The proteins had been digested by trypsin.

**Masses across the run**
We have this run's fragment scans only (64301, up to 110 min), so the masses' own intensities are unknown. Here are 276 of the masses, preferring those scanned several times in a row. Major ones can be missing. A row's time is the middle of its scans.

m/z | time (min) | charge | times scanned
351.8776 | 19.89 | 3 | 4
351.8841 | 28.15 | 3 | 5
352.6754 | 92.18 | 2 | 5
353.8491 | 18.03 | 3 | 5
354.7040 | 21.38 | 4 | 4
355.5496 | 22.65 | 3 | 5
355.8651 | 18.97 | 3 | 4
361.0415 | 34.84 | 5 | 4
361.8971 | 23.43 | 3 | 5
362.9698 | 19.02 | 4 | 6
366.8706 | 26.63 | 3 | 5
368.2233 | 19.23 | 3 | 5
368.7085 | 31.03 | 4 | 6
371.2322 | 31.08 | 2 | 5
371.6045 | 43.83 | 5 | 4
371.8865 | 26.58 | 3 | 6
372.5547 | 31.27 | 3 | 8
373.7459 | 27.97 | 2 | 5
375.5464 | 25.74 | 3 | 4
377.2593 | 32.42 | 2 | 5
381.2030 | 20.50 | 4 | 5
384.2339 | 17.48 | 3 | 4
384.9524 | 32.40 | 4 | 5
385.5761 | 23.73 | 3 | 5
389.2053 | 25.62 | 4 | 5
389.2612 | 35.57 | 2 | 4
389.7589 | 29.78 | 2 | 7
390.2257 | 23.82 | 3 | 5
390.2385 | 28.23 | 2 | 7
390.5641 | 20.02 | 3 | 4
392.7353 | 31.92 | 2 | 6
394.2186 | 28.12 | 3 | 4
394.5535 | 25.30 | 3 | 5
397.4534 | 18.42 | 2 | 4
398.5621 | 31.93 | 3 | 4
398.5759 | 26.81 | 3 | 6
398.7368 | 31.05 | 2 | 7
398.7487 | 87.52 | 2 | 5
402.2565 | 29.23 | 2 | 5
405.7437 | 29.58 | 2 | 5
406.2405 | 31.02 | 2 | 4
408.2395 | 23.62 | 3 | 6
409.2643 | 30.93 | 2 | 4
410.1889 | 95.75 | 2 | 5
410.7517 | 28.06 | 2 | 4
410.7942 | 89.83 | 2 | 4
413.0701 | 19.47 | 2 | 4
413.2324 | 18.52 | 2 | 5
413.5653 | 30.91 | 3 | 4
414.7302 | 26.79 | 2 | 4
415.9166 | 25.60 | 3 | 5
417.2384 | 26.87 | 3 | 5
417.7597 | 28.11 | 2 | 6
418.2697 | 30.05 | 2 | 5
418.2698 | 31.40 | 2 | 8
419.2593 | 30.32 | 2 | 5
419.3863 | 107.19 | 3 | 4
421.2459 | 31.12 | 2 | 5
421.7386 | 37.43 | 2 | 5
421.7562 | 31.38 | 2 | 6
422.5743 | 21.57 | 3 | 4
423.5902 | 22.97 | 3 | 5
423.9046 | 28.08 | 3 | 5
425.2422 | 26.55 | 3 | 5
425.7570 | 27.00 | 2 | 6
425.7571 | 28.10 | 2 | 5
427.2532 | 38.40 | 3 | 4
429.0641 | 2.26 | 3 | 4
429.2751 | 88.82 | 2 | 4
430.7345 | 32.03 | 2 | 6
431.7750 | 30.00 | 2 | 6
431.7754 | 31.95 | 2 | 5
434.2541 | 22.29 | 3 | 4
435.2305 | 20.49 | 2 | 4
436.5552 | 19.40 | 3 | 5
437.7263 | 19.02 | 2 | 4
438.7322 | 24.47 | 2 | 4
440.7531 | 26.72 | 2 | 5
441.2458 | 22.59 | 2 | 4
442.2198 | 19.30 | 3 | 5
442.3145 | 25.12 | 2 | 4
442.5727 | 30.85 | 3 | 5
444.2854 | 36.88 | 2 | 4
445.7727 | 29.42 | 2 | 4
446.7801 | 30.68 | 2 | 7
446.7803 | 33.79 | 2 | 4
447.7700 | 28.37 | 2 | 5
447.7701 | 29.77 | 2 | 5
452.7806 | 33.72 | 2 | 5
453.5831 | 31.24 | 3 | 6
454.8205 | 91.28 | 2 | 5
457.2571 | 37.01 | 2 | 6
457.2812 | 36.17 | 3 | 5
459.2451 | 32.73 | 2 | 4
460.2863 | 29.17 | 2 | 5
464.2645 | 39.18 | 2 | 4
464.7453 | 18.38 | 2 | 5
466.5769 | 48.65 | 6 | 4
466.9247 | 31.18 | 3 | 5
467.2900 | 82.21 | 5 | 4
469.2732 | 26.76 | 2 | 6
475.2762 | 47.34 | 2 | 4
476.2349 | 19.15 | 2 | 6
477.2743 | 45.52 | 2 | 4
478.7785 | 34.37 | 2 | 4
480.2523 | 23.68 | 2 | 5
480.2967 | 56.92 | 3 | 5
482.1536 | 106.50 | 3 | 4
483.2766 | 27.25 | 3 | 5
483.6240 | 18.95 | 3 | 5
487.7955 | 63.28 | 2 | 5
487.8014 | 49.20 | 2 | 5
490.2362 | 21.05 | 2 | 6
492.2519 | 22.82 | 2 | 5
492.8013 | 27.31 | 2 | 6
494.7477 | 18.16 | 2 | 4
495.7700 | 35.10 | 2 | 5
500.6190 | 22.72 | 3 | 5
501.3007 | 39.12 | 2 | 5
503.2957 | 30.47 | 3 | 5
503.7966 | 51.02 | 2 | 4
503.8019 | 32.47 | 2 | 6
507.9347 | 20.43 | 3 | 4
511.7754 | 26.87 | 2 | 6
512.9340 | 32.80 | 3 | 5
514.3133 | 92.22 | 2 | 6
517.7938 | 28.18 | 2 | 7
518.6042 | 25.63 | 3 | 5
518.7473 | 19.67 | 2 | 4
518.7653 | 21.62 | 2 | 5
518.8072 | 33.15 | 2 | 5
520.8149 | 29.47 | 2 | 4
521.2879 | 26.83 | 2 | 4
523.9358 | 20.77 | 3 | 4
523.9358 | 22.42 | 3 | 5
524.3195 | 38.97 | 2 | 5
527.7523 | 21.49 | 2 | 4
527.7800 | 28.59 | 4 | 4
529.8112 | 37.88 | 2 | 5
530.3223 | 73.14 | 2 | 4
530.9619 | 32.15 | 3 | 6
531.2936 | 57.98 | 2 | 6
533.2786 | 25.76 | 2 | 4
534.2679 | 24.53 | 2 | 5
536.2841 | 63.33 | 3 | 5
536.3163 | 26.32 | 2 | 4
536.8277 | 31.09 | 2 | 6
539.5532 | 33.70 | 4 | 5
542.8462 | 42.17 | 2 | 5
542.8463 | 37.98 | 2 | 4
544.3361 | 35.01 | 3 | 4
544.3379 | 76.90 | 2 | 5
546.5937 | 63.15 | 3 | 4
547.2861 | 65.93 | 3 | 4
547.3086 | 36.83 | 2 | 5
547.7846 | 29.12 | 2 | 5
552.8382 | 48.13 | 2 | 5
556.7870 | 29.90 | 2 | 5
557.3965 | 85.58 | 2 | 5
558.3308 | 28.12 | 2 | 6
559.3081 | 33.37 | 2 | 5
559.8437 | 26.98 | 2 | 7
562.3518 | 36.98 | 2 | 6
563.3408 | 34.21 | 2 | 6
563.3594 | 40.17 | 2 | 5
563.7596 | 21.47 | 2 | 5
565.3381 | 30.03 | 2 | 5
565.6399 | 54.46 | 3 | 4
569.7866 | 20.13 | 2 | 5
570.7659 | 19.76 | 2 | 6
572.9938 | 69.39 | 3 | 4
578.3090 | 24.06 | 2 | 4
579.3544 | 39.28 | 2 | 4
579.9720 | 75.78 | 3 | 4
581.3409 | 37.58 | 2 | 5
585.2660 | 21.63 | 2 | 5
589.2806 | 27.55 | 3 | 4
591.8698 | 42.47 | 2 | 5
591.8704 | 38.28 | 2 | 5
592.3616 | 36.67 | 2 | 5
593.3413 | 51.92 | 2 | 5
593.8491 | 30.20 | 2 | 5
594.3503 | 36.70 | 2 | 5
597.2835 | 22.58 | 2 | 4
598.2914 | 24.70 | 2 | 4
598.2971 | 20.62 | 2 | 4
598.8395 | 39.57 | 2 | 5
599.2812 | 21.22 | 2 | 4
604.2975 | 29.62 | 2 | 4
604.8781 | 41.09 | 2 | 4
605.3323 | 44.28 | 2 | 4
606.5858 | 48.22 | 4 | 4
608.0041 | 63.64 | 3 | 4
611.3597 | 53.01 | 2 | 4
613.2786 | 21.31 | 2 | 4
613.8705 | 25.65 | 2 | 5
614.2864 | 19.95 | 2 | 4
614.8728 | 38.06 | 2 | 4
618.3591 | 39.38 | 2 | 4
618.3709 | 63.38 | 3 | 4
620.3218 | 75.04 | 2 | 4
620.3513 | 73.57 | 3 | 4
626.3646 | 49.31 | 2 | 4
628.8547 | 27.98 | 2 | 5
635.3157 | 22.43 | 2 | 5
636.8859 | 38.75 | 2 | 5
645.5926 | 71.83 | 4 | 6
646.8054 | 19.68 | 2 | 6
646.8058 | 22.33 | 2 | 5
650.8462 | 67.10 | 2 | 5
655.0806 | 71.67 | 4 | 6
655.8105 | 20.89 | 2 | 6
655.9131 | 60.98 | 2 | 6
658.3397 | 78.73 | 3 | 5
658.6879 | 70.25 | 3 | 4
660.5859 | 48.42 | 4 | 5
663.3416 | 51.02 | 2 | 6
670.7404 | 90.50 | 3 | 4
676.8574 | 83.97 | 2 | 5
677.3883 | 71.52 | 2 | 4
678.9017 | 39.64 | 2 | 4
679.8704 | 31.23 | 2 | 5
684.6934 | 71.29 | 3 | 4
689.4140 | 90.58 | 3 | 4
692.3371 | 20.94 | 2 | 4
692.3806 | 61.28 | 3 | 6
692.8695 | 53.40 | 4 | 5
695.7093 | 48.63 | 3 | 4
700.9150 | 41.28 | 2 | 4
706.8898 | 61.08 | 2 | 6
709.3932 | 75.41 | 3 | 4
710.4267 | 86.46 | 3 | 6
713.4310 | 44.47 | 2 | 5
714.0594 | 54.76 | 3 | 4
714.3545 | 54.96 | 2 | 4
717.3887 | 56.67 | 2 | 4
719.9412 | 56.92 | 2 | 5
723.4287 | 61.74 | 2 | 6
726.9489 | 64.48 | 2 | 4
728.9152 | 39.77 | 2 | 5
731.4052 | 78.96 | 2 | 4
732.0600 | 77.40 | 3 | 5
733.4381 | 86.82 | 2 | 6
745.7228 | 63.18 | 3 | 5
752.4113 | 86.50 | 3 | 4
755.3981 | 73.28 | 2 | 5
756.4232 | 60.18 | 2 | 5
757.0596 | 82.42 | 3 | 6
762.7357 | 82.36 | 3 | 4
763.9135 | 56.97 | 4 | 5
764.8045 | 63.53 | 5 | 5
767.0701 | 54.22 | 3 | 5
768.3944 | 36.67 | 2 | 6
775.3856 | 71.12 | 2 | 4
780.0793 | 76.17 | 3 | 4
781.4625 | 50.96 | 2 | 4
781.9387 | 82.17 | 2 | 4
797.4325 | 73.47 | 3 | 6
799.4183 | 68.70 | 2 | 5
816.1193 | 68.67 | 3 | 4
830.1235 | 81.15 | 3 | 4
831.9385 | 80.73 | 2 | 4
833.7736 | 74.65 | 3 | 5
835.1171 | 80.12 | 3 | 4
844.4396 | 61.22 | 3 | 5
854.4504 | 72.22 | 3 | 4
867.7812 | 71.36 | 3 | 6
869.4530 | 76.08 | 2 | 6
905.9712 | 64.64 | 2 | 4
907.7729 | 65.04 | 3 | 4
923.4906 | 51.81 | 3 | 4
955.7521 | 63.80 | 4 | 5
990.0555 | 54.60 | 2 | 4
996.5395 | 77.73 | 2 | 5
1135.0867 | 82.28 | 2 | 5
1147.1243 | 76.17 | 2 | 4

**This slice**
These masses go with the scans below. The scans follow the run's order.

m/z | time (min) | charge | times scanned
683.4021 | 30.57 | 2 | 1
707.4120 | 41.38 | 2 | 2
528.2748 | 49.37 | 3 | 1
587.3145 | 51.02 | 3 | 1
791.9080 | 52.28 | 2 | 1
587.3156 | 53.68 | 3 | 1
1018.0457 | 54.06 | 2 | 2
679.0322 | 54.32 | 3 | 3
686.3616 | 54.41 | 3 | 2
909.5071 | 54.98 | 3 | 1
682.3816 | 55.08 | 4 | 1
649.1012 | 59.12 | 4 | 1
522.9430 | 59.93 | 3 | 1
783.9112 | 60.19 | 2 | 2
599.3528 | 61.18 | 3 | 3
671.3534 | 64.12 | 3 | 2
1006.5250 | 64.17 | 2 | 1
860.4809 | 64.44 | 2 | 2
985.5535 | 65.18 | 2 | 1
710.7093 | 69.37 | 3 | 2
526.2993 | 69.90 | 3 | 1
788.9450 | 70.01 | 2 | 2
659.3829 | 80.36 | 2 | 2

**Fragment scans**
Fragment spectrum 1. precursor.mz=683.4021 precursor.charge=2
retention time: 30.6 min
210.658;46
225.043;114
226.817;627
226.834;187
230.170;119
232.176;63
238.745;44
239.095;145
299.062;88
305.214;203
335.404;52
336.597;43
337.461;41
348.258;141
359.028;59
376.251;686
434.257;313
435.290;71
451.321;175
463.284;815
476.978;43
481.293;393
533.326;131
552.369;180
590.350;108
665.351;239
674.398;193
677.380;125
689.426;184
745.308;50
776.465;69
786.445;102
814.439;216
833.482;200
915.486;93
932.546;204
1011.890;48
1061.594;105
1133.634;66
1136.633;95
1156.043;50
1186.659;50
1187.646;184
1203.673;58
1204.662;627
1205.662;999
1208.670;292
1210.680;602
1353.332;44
Fragment matches: 305.214 cleaved tag, 434.257 b1, 451.321 y1, 533.326 b2, 552.369 y2, 590.350 b3, 674.398 precursor-H2O++, 677.380 b4, 689.426 y3, 776.465 y4, 786.445 a5, 814.439 b5, 833.482 y5, 915.486 b6, 932.546 y6
First choice: (tmtpro)-EVGSHTK(tmtpro)
Match confidence: 99%

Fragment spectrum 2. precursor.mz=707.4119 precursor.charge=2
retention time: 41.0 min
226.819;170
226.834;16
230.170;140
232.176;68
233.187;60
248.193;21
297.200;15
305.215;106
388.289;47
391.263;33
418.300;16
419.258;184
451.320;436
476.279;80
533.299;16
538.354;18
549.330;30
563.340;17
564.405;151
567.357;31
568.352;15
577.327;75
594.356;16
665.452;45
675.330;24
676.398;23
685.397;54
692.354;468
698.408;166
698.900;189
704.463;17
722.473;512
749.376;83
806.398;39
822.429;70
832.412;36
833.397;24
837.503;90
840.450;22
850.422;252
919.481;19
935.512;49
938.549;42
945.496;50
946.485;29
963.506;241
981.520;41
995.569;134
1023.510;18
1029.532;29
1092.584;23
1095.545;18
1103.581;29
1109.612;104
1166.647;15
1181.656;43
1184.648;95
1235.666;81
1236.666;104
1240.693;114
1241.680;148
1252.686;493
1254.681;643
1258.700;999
Fragment matches: 305.215 cleaved tag, 391.263 a1, 419.258 b1, 451.320 y1, 476.279 b2, 549.330 a3, 564.405 y2, 577.327 b3, 665.452 y3, 675.330 b4-NH3, 692.354 b4, 698.408 precursor-H2O++, 698.900 precursor-NH3++, 704.463 y4-H2O, 722.473 y4, 749.376 b5, 822.429 a6, 832.412 b6-H2O, 833.397 b6-NH3, 837.503 y5, 850.422 b6, 935.512 a7, 938.549 y6, 945.496 b7-H2O, 946.485 b7-NH3, 963.506 b7, 995.569 y7
First choice: (tmtpro)-NGTDGTIK(tmtpro)
Match confidence: 99%

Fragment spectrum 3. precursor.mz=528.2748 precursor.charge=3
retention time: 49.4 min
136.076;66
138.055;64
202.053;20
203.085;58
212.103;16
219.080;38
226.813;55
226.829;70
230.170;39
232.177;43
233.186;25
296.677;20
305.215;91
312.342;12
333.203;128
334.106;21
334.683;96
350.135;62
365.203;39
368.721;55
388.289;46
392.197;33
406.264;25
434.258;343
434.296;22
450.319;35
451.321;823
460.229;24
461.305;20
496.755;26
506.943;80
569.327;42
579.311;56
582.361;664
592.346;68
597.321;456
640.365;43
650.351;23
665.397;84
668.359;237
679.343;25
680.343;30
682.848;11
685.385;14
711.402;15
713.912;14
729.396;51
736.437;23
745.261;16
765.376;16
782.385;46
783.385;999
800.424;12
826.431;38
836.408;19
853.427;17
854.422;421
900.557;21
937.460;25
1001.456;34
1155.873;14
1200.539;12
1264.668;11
Fragment matches: 136.076 Y immonium, 219.080 internal-AM(ox), 305.215 cleaved tag, 333.203 y3-CH4SO++, 334.106 internal-DAM(ox), 350.135 internal-YAD, 365.203 y3++, 406.264 a1, 434.258 b1, 434.296 y1-NH3, 451.321 y1, 506.943 precursor-CH4SO+++, 569.327 a2, 579.311 b2-H2O, 582.361 y2, 597.321 b2, 640.365 a3, 650.351 b3-H2O, 665.397 y3-CH4SO, 668.359 b3, 729.396 y3, 736.437 y4-CH4SO, 765.376 b4-H2O, 783.385 b4, 826.431 a5, 836.408 b5-H2O, 854.422 b5, 937.460 b6-CH4SO, 1001.456 b6
First choice: (tmtpro)-EYADAM(ox)MK(tmtpro)
Match confidence: 99%

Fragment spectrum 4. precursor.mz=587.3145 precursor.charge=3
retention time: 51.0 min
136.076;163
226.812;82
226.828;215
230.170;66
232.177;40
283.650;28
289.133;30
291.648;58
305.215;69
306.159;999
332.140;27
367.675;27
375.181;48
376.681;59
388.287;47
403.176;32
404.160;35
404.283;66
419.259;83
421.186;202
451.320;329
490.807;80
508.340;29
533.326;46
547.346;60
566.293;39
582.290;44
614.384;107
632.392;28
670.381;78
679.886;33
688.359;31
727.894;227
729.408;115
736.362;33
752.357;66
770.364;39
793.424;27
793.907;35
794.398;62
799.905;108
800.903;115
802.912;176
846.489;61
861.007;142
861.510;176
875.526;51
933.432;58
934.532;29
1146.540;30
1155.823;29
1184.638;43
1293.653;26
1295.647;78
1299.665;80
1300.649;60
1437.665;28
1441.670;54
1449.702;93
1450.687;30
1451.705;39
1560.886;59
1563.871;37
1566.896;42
Fragment matches: 289.133 y2-NH3, 305.215 cleaved tag, 306.159 y2, 403.176 y3-H2O, 404.160 y3-NH3, 419.259 b1, 421.186 y3, 490.807 b3++, 547.346 b4++, 670.381 b6++, 727.894 b7++, 793.424 b8++
First choice: (tmtpro)-NK(tmtpro)ELMDN(deam)MR
Match confidence: 99%

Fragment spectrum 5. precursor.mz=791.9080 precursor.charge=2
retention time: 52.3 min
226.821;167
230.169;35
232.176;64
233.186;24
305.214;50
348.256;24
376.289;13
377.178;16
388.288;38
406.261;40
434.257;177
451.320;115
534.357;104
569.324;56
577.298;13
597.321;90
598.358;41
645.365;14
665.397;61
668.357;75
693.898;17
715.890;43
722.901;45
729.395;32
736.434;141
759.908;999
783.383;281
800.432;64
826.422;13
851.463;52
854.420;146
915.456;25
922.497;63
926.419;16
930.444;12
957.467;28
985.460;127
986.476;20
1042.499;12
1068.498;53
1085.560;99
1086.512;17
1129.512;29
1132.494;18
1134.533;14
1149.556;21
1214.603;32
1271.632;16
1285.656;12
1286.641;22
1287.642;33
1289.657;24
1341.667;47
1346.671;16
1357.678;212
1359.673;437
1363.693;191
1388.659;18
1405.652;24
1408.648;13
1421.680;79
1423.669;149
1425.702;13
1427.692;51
The same neutral mass as scan 3, at another charge, but 3 min later. A modification may sit on another residue here, which would move the fragments between the two sites. Shared peaks include scan 3's b1, b2, b3, b4, b5, y1 and y3.
Fragment matches: 305.214 cleaved tag, 406.261 a1, 434.257 b1, 451.320 y1, 534.357 y2-CH4SO, 569.324 a2, 597.321 b2, 598.358 y2, 665.397 y3-CH4SO, 668.357 b3, 729.395 y3, 736.434 y4-CH4SO, 759.908 precursor-CH4SO++, 783.383 b4, 800.432 y4, 826.422 a5, 851.463 y5-CH4SO, 854.420 b5, 915.456 y5, 922.497 y6-CH4SO, 957.467 a6, 985.460 b6, 1068.498 b7-CH4SO, 1085.560 y7-CH4SO, 1132.494 b7, 1149.556 y7
First choice: (tmtpro)-EYADAMM(ox)K(tmtpro)
Match confidence: 99%

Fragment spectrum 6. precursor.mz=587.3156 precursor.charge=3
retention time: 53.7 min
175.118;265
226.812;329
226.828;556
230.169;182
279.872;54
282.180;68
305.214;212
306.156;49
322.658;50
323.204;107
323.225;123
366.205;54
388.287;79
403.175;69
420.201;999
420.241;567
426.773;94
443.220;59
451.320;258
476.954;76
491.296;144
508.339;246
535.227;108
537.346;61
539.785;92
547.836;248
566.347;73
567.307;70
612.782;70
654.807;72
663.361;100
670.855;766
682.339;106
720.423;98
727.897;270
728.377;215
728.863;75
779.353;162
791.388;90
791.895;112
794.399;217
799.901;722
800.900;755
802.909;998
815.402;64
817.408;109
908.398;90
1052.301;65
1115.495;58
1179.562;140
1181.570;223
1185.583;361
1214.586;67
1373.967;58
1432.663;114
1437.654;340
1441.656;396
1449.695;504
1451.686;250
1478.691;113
Fragment matches: 175.118 y1, 305.214 cleaved tag, 306.156 y2, 403.175 y3-NH3, 420.201 y3, 420.241 b1, 426.773 b2++, 491.296 b3++, 535.227 y4, 547.836 b4++, 670.855 y8++, 727.897 b7++, 779.353 y6, 908.398 y7
First choice: (tmtpro)-N(deam)K(tmtpro)ELMDNMR
Match confidence: 99%

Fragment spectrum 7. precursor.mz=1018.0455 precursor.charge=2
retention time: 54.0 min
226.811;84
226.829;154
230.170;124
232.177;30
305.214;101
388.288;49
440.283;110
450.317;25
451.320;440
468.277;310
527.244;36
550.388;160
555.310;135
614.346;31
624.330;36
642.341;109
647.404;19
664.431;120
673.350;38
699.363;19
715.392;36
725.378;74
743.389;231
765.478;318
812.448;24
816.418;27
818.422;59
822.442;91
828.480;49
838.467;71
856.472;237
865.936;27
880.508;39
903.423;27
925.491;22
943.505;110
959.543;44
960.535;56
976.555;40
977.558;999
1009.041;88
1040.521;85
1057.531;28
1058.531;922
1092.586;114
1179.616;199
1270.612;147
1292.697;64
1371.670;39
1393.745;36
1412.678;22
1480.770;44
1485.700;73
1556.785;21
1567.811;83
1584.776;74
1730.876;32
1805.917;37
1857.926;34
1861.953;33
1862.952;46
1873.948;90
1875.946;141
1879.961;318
Fragment matches: 305.214 cleaved tag, 440.283 a1, 451.320 y1, 468.277 b1, 527.244 internal-PDTNV, 550.388 y2, 555.310 b2, 614.346 a3, 624.330 b3-H2O, 642.341 b3, 647.404 y3-NH3, 664.431 y3, 715.392 a4, 725.378 b4-H2O, 743.389 b4, 765.478 y4, 828.480 a5, 838.467 b5-H2O, 856.472 b5, 880.508 y5, 925.491 b6-H2O, 943.505 b6, 959.543 y6-H2O, 960.535 y6-NH3, 977.558 y6, 1009.041 precursor-H2O++, 1040.521 b7-H2O, 1058.531 b7, 1092.586 y7, 1179.616 y8, 1270.612 b9, 1292.697 y9, 1371.670 b10, 1393.745 y10, 1480.770 y11, 1485.700 b11, 1567.811 y12, 1584.776 b12
First choice: (tmtpro)-YSSTISDPDTNVK(tmtpro)
Match confidence: 99%

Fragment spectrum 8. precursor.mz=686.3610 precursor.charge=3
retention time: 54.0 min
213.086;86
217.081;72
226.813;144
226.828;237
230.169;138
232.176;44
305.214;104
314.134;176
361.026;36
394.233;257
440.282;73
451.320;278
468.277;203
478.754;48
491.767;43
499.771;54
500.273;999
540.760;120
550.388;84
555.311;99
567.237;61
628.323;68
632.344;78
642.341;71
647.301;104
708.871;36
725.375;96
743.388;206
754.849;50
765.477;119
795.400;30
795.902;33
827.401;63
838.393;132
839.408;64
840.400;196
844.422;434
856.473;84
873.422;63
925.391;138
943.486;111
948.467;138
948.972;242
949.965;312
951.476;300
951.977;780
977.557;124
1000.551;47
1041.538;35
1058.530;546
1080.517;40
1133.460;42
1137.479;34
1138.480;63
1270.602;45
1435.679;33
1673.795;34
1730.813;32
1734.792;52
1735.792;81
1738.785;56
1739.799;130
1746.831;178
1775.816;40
Against scan 7, the neutral mass is about 21.98 Da heavier. Recurring here: that scan's b2, b3, b4, b5, y1, y2, y4 and y6. Shifted by that mass: that scan's b7 to 1080.517.
Fragment matches: 305.214 cleaved tag, 440.282 a1, 451.320 y1, 468.277 b1, 550.388 y2, 555.311 b2, 642.341 b3, 725.375 b4-H2O, 743.388 b4, 765.477 y4, 795.400 y12++, 795.902 y12++ M+1, 856.473 b5, 977.557 y6, 1080.517 b7
First choice: (tmtpro)-YSSTISDPDTNVK(tmtpro), carrying a sodium ion in place of a proton (+21.982 Da) at an undetermined site
Match confidence: 90%

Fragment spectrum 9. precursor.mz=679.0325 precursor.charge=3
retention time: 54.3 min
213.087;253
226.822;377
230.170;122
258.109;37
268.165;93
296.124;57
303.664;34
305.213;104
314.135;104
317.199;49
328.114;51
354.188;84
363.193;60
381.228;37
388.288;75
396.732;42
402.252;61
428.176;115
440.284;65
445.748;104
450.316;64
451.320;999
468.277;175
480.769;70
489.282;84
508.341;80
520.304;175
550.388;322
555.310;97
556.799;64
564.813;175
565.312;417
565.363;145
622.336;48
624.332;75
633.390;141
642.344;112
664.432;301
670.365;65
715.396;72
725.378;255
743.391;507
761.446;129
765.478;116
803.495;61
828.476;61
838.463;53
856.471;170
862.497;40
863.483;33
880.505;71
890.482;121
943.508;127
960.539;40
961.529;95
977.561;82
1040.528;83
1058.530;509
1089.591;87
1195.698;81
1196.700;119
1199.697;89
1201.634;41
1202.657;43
The same neutral mass as scan 7, in a different charge state and at about the same time. The peaks in common include scan 7's b6, b7, y1, y2, y3, y4, y5 and y6.
Fragment matches: 213.087 internal-DP, 296.124 internal-PDT-H2O, 305.213 cleaved tag, 314.135 internal-PDT, 328.114 internal-DPD, 428.176 internal-PDTN, 440.284 a1, 451.320 y1, 468.277 b1, 480.769 y6-NH3++, 489.282 y6++, 550.388 y2, 555.310 b2, 624.332 b3-H2O, 642.344 b3, 664.432 y3, 715.396 a4, 725.378 b4-H2O, 743.391 b4, 765.478 y4, 828.476 a5, 838.463 b5-H2O, 856.471 b5, 862.497 y5-H2O, 863.483 y5-NH3, 880.505 y5, 943.508 b6, 960.539 y6-NH3, 977.561 y6, 1040.528 b7-H2O, 1058.530 b7
First choice: (tmtpro)-YSSTISDPDTNVK(tmtpro)
Match confidence: 99%

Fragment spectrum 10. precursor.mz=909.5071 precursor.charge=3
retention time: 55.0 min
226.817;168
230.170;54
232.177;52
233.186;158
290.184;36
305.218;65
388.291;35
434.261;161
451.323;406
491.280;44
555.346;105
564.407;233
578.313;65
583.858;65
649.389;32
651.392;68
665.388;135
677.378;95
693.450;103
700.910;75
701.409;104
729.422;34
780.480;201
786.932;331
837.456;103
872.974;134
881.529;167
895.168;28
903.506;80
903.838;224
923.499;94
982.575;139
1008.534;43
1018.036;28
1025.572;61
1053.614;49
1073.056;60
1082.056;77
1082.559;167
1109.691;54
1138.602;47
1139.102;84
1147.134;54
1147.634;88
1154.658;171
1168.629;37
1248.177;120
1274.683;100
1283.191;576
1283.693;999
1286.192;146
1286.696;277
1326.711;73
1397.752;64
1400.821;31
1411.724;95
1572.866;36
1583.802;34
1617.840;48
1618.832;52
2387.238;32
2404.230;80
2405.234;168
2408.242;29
Fragment matches: 434.261 b1, 451.323 y1, 491.280 b2, 555.346 b5++, 564.407 y2, 578.313 b3, 583.858 b6++, 649.389 a4, 665.388 b7++, 677.378 b4, 693.450 y3, 700.910 b8++, 701.409 b8++ M+1, 729.422 b9++, 780.480 y4, 786.932 b10++, 837.456 b11++, 872.974 b12++, 881.529 y5, 903.506 precursor-H2O+++, 903.838 precursor-NH3+++, 923.499 b13++, 982.575 y6, 1008.534 b15-H2O++, 1025.572 y14++, 1053.614 y7, 1073.056 b16-H2O++, 1082.056 b16++, 1082.559 b16++ M+1, 1109.691 b5, 1138.602 b17++, 1139.102 b17++ M+1, 1147.134 y17++, 1147.634 y17++ M+1, 1154.658 y8, 1326.711 y10, 1397.752 y11, 1400.821 b8, 1572.866 b10, 1617.840 y13, 1618.832 y13 M+1
First choice: (tmtpro)-EGSVK(tmtpro)GYAGDTATTSEIK(tmtpro)
Match confidence: 99%

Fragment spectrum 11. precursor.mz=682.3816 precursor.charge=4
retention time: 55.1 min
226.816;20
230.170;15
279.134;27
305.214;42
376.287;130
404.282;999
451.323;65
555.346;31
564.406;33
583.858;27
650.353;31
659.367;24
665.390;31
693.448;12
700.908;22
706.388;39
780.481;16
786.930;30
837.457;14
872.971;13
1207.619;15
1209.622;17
The same neutral mass as scan 10, in a different charge state and at about the same time. The peaks in common include scan 10's b8++, b10++, b11++, b12++, y1, y2, y3 and y4.
Fragment matches: 305.214 cleaved tag, 451.323 y1, 555.346 b5++, 564.406 y2, 583.858 b6++, 659.367 b4-H2O, 665.390 b7++, 693.448 y3, 700.908 b8++, 780.481 y4, 786.930 b10++, 837.457 b11++, 872.971 b12++
First choice: (tmtpro)-EGSVK(tmtpro)GYAGDTATTSEIK(tmtpro)
Match confidence: 99%

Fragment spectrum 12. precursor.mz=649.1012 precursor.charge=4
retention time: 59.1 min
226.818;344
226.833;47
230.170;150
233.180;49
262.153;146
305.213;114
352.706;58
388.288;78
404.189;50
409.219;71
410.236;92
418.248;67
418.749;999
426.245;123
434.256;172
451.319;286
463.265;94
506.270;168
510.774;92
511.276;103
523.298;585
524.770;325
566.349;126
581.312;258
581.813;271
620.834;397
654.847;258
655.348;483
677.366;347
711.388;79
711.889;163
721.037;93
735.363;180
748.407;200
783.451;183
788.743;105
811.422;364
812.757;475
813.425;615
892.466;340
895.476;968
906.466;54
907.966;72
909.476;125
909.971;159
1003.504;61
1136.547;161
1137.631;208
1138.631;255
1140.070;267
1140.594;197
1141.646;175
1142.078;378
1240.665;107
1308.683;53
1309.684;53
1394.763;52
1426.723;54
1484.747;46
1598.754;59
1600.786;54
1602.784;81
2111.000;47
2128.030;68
Fragment matches: 305.213 cleaved tag, 410.236 y4-NH3++, 418.749 y4++, 434.256 b1, 451.319 y1, 566.349 y2, 620.834 y8++, 677.366 b6++, 735.363 b3, 748.407 b8++, 813.425 b9-NH3++, 1240.665 y8, 1426.723 y10
First choice: (tmtpro)-EWDK(tmtpro)ADAAFDNRDK(tmtpro)
Match confidence: 99%
Another precursor seems to contribute: (tmtpro)-RNETNELFIPPGPR, charge 3, m/z 648.69; its peaks: 426.245 y4, 523.298 y5, 783.451 y7, 1308.683 b8

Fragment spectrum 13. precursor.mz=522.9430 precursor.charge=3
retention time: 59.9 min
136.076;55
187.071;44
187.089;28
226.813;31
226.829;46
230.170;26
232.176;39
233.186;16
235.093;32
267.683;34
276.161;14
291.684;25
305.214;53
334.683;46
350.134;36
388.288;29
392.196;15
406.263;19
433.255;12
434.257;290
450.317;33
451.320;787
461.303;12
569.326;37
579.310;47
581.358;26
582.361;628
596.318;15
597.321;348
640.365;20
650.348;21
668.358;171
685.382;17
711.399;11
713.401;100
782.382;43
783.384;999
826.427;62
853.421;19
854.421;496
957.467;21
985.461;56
Against scan 5, the neutral mass is about 15.99 Da lighter. Recurring here: scan 5's b1, b2, b3, b4, b5, b6 and y1. Shifted by that mass: scan 5's y2 to 582.361, y3 to 713.401.
Fragment matches: 136.076 Y immonium, 187.071 internal-AD, 291.684 y2++, 305.214 cleaved tag, 350.134 internal-YAD, 406.263 a1, 434.257 b1, 451.320 y1, 569.326 a2, 579.310 b2-H2O, 582.361 y2, 597.321 b2, 640.365 a3, 650.348 b3-H2O, 668.358 b3, 713.401 y3, 783.384 b4, 826.427 a5, 854.421 b5, 957.467 a6, 985.461 b6
First choice: (tmtpro)-EYADAMMK(tmtpro)
Match confidence: 99%

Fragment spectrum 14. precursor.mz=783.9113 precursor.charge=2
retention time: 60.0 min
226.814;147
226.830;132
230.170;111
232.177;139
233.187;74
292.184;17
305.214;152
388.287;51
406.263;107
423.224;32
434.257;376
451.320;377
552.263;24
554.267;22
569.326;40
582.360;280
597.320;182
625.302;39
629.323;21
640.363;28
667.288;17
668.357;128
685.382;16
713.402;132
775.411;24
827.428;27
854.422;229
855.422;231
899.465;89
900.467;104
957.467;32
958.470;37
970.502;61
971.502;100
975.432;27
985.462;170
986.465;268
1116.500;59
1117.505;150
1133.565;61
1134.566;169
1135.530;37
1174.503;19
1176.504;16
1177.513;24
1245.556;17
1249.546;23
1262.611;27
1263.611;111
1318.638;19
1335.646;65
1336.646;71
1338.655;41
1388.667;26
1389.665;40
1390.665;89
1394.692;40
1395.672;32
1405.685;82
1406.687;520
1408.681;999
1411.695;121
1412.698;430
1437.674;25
The same neutral mass as scan 13, in a different charge state and at about the same time. Recurring here: that scan's b1, b2, b3, b5, b6, y1, y2 and y3.
Fragment matches: 305.214 cleaved tag, 406.263 a1, 434.257 b1, 451.320 y1, 569.326 a2, 582.360 y2, 597.320 b2, 640.363 a3, 668.357 b3, 713.402 y3, 854.422 b5, 855.422 b5 M+1, 899.465 y5, 957.467 a6, 958.470 a6 M+1, 970.502 y6, 985.462 b6, 1116.500 b7, 1133.565 y7
First choice: (tmtpro)-EYADAMMK(tmtpro)
Match confidence: 99%

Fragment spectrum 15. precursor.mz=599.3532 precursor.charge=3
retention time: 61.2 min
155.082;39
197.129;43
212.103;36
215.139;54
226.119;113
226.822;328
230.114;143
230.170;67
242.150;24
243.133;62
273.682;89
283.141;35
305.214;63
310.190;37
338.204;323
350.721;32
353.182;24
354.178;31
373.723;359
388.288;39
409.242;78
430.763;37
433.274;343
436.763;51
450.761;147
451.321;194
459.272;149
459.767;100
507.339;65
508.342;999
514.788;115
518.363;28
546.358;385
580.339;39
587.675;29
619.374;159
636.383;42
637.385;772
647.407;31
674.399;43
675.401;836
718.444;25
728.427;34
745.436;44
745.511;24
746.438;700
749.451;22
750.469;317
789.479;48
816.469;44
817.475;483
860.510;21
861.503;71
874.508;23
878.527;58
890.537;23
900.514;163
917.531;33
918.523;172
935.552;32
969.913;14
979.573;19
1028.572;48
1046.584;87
Fragment matches: 212.103 internal-TQ-H2O, 215.139 internal-LE-CO, 230.114 internal-TQ, 242.150 internal-QL, 243.133 internal-LE, 305.214 cleaved tag, 310.190 y3-H2O++, 430.763 y5-H2O++, 433.274 b1, 451.321 y1, 508.342 y2, 518.363 a2, 546.358 b2, 619.374 y3-H2O, 637.385 y3, 647.407 a3, 675.401 b3, 718.444 a4, 728.427 b4-H2O, 746.438 b4, 750.469 y4, 789.479 a5, 817.475 b5, 860.510 y5-H2O, 861.503 y5-NH3, 878.527 y5, 900.514 b6-H2O, 918.523 b6, 979.573 y6, 1028.572 b7-H2O, 1046.584 b7
First choice: (tmtpro)-QLEAATQLEGK(tmtpro)
Match confidence: 99%

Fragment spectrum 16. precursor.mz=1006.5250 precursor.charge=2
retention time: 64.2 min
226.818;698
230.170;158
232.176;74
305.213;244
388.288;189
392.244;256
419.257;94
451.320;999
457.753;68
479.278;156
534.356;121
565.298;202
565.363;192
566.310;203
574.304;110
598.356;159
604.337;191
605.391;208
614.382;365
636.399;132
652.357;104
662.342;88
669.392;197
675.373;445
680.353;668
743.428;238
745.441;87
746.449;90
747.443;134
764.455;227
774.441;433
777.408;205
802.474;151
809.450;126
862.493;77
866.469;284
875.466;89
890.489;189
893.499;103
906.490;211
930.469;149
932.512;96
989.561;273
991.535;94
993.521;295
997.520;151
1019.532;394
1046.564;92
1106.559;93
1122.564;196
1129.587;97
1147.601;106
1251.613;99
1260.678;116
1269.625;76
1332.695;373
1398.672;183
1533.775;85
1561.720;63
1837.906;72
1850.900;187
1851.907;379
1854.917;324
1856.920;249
Fragment matches: 305.213 cleaved tag, 392.244 b1, 451.320 y1, 479.278 b2, 566.310 b3, 614.382 y2, 652.357 a4, 662.342 b4-H2O, 680.353 b4, 743.428 y3, 777.408 b5, 862.493 a6, 890.489 b6, 906.490 y4, 991.535 a7, 993.521 y5, 997.520 precursor-H2O++, 1019.532 b7, 1106.559 b8, 1122.564 y6, 1251.613 b9-H2O, 1269.625 b9, 1332.695 y8, 1398.672 b10, 1533.775 y10, 1561.720 b11
First choice: (tmtpro)-SSSNPLESYEYK(tmtpro)
Match confidence: 99%

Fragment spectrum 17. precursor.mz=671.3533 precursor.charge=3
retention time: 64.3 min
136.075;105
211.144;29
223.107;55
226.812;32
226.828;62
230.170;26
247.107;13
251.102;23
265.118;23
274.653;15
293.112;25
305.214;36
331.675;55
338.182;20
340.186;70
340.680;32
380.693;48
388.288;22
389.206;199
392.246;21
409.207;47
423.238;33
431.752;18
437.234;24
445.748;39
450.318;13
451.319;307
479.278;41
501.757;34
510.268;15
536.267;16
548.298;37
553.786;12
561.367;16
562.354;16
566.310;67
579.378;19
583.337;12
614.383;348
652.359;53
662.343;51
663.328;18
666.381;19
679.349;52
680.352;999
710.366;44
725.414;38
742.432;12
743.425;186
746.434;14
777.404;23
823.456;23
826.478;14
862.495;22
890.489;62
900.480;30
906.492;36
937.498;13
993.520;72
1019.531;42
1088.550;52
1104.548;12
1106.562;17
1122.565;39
The same neutral mass as scan 16, at another charge and at about the same time. The peaks in common include scan 16's b7, b8, y1, y2, y3, y4, y5 and y6.
Fragment matches: 136.075 Y immonium, 211.144 internal-PL, 223.107 internal-SY-CO, 251.102 internal-SY, 265.118 internal-YE-CO, 293.112 internal-YE, 305.214 cleaved tag, 340.186 internal-PLE, 392.246 b1, 451.319 y1, 479.278 b2, 548.298 b3-H2O, 566.310 b3, 614.383 y2, 652.359 a4, 662.343 b4-H2O, 663.328 b4-NH3, 680.352 b4, 725.414 y3-H2O, 743.425 y3, 777.404 b5, 862.495 a6, 890.489 b6, 906.492 y4, 993.520 y5, 1019.531 b7, 1088.550 b8-H2O, 1104.548 y6-H2O, 1106.562 b8, 1122.565 y6
First choice: (tmtpro)-SSSNPLESYEYK(tmtpro)
Match confidence: 99%

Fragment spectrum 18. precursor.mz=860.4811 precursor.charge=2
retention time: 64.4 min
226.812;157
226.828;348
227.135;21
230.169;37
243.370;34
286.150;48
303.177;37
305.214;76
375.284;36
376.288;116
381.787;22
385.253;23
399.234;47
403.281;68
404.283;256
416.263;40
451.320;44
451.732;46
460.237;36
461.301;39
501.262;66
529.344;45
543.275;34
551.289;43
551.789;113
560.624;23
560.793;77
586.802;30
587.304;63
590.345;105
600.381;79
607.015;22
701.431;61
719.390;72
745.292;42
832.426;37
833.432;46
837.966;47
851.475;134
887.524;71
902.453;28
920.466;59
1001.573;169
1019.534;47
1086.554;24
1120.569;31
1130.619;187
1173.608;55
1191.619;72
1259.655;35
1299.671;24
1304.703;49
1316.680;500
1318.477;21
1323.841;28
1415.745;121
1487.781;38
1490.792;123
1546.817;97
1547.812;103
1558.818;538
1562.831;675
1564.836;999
Fragment matches: 286.150 y2-NH3, 303.177 y2, 305.214 cleaved tag, 376.288 a1, 399.234 y3-NH3, 404.283 b1, 416.263 y3, 461.301 b2, 529.344 y4, 590.345 b3, 600.381 y5, 701.431 y6, 719.390 b4, 833.432 b5, 851.475 precursor-H2O++, 887.524 y8, 902.453 b6-H2O, 920.466 b6, 1001.573 y9, 1019.534 b7, 1120.569 b8, 1130.619 y10, 1173.608 b9-H2O, 1191.619 b9, 1259.655 y11, 1304.703 b10, 1316.680 y12
First choice: (tmtpro)-VGEENSVTAIIQR
Match confidence: 99%

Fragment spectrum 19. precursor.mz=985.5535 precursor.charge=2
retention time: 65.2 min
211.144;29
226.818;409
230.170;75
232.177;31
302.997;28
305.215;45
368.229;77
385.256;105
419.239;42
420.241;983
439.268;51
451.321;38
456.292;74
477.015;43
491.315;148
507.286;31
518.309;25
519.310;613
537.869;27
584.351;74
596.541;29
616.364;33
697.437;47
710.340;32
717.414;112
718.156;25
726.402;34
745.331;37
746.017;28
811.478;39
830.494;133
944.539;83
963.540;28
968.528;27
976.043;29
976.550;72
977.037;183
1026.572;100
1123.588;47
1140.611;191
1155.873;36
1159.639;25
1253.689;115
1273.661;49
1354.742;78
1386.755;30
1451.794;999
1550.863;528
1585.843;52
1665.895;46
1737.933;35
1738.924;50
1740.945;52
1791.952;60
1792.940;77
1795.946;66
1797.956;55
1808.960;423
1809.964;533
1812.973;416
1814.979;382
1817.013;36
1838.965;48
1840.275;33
Fragment matches: 211.144 internal-PL, 305.215 cleaved tag, 368.229 y3-NH3, 385.256 y3, 420.241 b1, 439.268 y4-NH3, 456.292 y4, 491.315 a2, 519.310 b2, 584.351 y5, 616.364 b3, 697.437 y6, 717.414 b4, 726.402 y13++, 811.478 y7, 830.494 b5, 944.539 b6, 976.550 precursor-H2O++, 977.037 precursor-NH3++, 1026.572 y9, 1123.588 y10-NH3, 1140.611 y10, 1253.689 y11, 1273.661 b9, 1354.742 y12, 1386.755 b10, 1451.794 y13, 1550.863 y14, 1585.843 b12
First choice: (tmtpro)-DVPTINSQNIQAPLR
Match confidence: 99%

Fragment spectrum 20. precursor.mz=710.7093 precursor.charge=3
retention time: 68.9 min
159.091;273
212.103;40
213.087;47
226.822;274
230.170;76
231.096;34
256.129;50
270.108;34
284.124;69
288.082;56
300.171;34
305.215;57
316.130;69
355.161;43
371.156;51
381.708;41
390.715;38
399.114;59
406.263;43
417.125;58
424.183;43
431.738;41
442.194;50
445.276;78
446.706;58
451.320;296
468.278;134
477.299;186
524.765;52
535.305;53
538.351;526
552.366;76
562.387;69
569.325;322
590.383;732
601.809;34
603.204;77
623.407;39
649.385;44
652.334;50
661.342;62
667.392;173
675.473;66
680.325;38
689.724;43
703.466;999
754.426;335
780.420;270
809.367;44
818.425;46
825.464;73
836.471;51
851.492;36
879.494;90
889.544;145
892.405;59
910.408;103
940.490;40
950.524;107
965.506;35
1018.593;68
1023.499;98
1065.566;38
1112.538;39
Fragment matches: 159.091 W immonium, 288.082 internal-GDD, 300.171 internal-IW, 305.215 cleaved tag, 316.130 internal-WE, 406.263 b1, 417.125 internal-EGDD, 451.320 y1, 477.299 b2, 538.351 y2, 562.387 a3, 590.383 b3, 649.385 y3-H2O, 667.392 y3, 675.473 a4, 703.466 b4, 754.426 y4, 825.464 y5, 889.544 b5, 940.490 y6, 1018.593 b6, 1065.566 precursor++, 1112.538 y8
First choice: (tmtpro)-TAIIWEGDDASQ(deam)SK(tmtpro)
Match confidence: 99%

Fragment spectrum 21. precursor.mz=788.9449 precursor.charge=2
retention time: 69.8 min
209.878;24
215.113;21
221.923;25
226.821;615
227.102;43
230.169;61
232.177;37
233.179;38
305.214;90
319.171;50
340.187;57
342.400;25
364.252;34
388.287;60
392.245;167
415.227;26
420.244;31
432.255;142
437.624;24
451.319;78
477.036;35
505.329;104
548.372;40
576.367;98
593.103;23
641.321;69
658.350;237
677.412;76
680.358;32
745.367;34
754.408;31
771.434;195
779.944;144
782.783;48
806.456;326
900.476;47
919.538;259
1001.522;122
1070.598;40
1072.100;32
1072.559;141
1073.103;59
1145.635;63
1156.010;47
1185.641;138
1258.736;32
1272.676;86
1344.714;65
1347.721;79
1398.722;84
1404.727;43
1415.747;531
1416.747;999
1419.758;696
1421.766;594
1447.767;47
Fragment matches: 215.113 y2-NH3, 305.214 cleaved tag, 319.171 y3, 340.187 internal-ELP, 364.252 a1, 392.245 b1, 415.227 y4-NH3, 432.255 y4, 505.329 b2, 548.372 a3, 576.367 b3, 641.321 y6-NH3, 658.350 y6, 677.412 b4, 754.408 y7-NH3, 771.434 y7, 779.944 precursor-H2O++, 806.456 b5, 900.476 y8, 919.538 b6, 1001.522 y9, 1072.559 y10, 1145.635 b8, 1185.641 y11
First choice: (tmtpro)-SLATELPEISGR
Match confidence: 99%

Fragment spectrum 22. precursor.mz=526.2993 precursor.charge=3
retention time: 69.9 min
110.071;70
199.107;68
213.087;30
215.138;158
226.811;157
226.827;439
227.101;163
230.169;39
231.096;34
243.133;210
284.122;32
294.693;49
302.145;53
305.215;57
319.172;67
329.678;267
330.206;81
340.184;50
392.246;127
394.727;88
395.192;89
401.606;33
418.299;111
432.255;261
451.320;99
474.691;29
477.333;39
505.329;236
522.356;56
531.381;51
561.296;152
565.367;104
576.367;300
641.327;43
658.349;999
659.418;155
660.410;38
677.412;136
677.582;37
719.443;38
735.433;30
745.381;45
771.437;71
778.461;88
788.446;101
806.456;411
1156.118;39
Same neutral mass as scan 21, at another charge and at about the same time. Recurring here: scan 21's b2, b3, b4, b5, y3, y4, y6 and y7.
Fragment matches: 199.107 internal-PE-CO, 213.087 internal-TE-H2O, 215.138 internal-EL-CO, 227.101 internal-PE, 231.096 internal-TE, 243.133 internal-EL, 302.145 y3-NH3, 305.215 cleaved tag, 319.172 y3, 329.678 y6++, 340.184 internal-ELP, 392.246 b1, 432.255 y4, 477.333 a2, 505.329 b2, 561.296 y5, 576.367 b3, 641.327 y6-NH3, 658.349 y6, 677.412 b4, 771.437 y7, 778.461 a5, 788.446 b5-H2O, 806.456 b5
First choice: (tmtpro)-SLATELPEISGR
Match confidence: 99%

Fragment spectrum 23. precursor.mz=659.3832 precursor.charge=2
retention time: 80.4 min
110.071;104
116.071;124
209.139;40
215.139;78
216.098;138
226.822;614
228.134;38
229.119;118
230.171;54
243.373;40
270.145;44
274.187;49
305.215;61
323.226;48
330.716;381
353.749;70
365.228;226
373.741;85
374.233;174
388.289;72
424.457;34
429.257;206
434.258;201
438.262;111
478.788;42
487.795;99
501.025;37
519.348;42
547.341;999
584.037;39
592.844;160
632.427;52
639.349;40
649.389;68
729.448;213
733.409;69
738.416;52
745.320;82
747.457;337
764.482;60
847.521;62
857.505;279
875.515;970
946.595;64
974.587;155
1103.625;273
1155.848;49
Fragment matches: 116.071 y1, 215.139 y2, 216.098 internal-SQ, 228.134 internal-QV, 229.119 internal-VE, 305.215 cleaved tag, 434.258 b1, 519.348 a2, 547.341 b2, 632.427 a3, 729.448 b4-H2O, 747.457 b4, 847.521 a5, 857.505 b5-H2O, 875.515 b5, 946.595 a6, 974.587 b6, 1103.625 b7
First choice: (tmtpro)-EILSQVEVP
Match confidence: 90%
Not ruled out: (tmtpro)-EVLTQVEVP, 5%

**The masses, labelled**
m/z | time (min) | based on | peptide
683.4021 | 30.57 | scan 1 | (tmtpro)-EVGSHTK(tmtpro)
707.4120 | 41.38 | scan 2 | (tmtpro)-NGTDGTIK(tmtpro)
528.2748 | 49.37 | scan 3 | (tmtpro)-EYADAM(ox)MK(tmtpro)
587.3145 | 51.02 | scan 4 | (tmtpro)-NK(tmtpro)ELMDN(deam)MR
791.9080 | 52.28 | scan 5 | (tmtpro)-EYADAMM(ox)K(tmtpro)
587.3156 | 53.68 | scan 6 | (tmtpro)-N(deam)K(tmtpro)ELMDNMR
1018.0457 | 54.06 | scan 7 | (tmtpro)-YSSTISDPDTNVK(tmtpro)
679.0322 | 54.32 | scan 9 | (tmtpro)-YSSTISDPDTNVK(tmtpro)
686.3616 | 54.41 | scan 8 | (tmtpro)-YSSTISDPDTNVK(tmtpro) with a sodium ion in place of a proton (+21.982 Da); the site is not settled
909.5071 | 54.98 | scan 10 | (tmtpro)-EGSVK(tmtpro)GYAGDTATTSEIK(tmtpro)
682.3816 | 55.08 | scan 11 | (tmtpro)-EGSVK(tmtpro)GYAGDTATTSEIK(tmtpro)
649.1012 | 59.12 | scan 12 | (tmtpro)-EWDK(tmtpro)ADAAFDNRDK(tmtpro)
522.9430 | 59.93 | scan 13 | (tmtpro)-EYADAMMK(tmtpro)
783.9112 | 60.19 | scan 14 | (tmtpro)-EYADAMMK(tmtpro)
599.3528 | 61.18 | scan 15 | (tmtpro)-QLEAATQLEGK(tmtpro)
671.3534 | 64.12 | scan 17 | (tmtpro)-SSSNPLESYEYK(tmtpro)
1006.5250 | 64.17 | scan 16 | (tmtpro)-SSSNPLESYEYK(tmtpro)
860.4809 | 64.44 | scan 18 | (tmtpro)-VGEENSVTAIIQR
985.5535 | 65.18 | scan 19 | (tmtpro)-DVPTINSQNIQAPLR
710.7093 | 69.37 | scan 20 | (tmtpro)-TAIIWEGDDASQ(deam)SK(tmtpro)
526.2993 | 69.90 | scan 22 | (tmtpro)-SLATELPEISGR
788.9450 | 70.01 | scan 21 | (tmtpro)-SLATELPEISGR
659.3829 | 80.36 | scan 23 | (tmtpro)-EILSQVEVP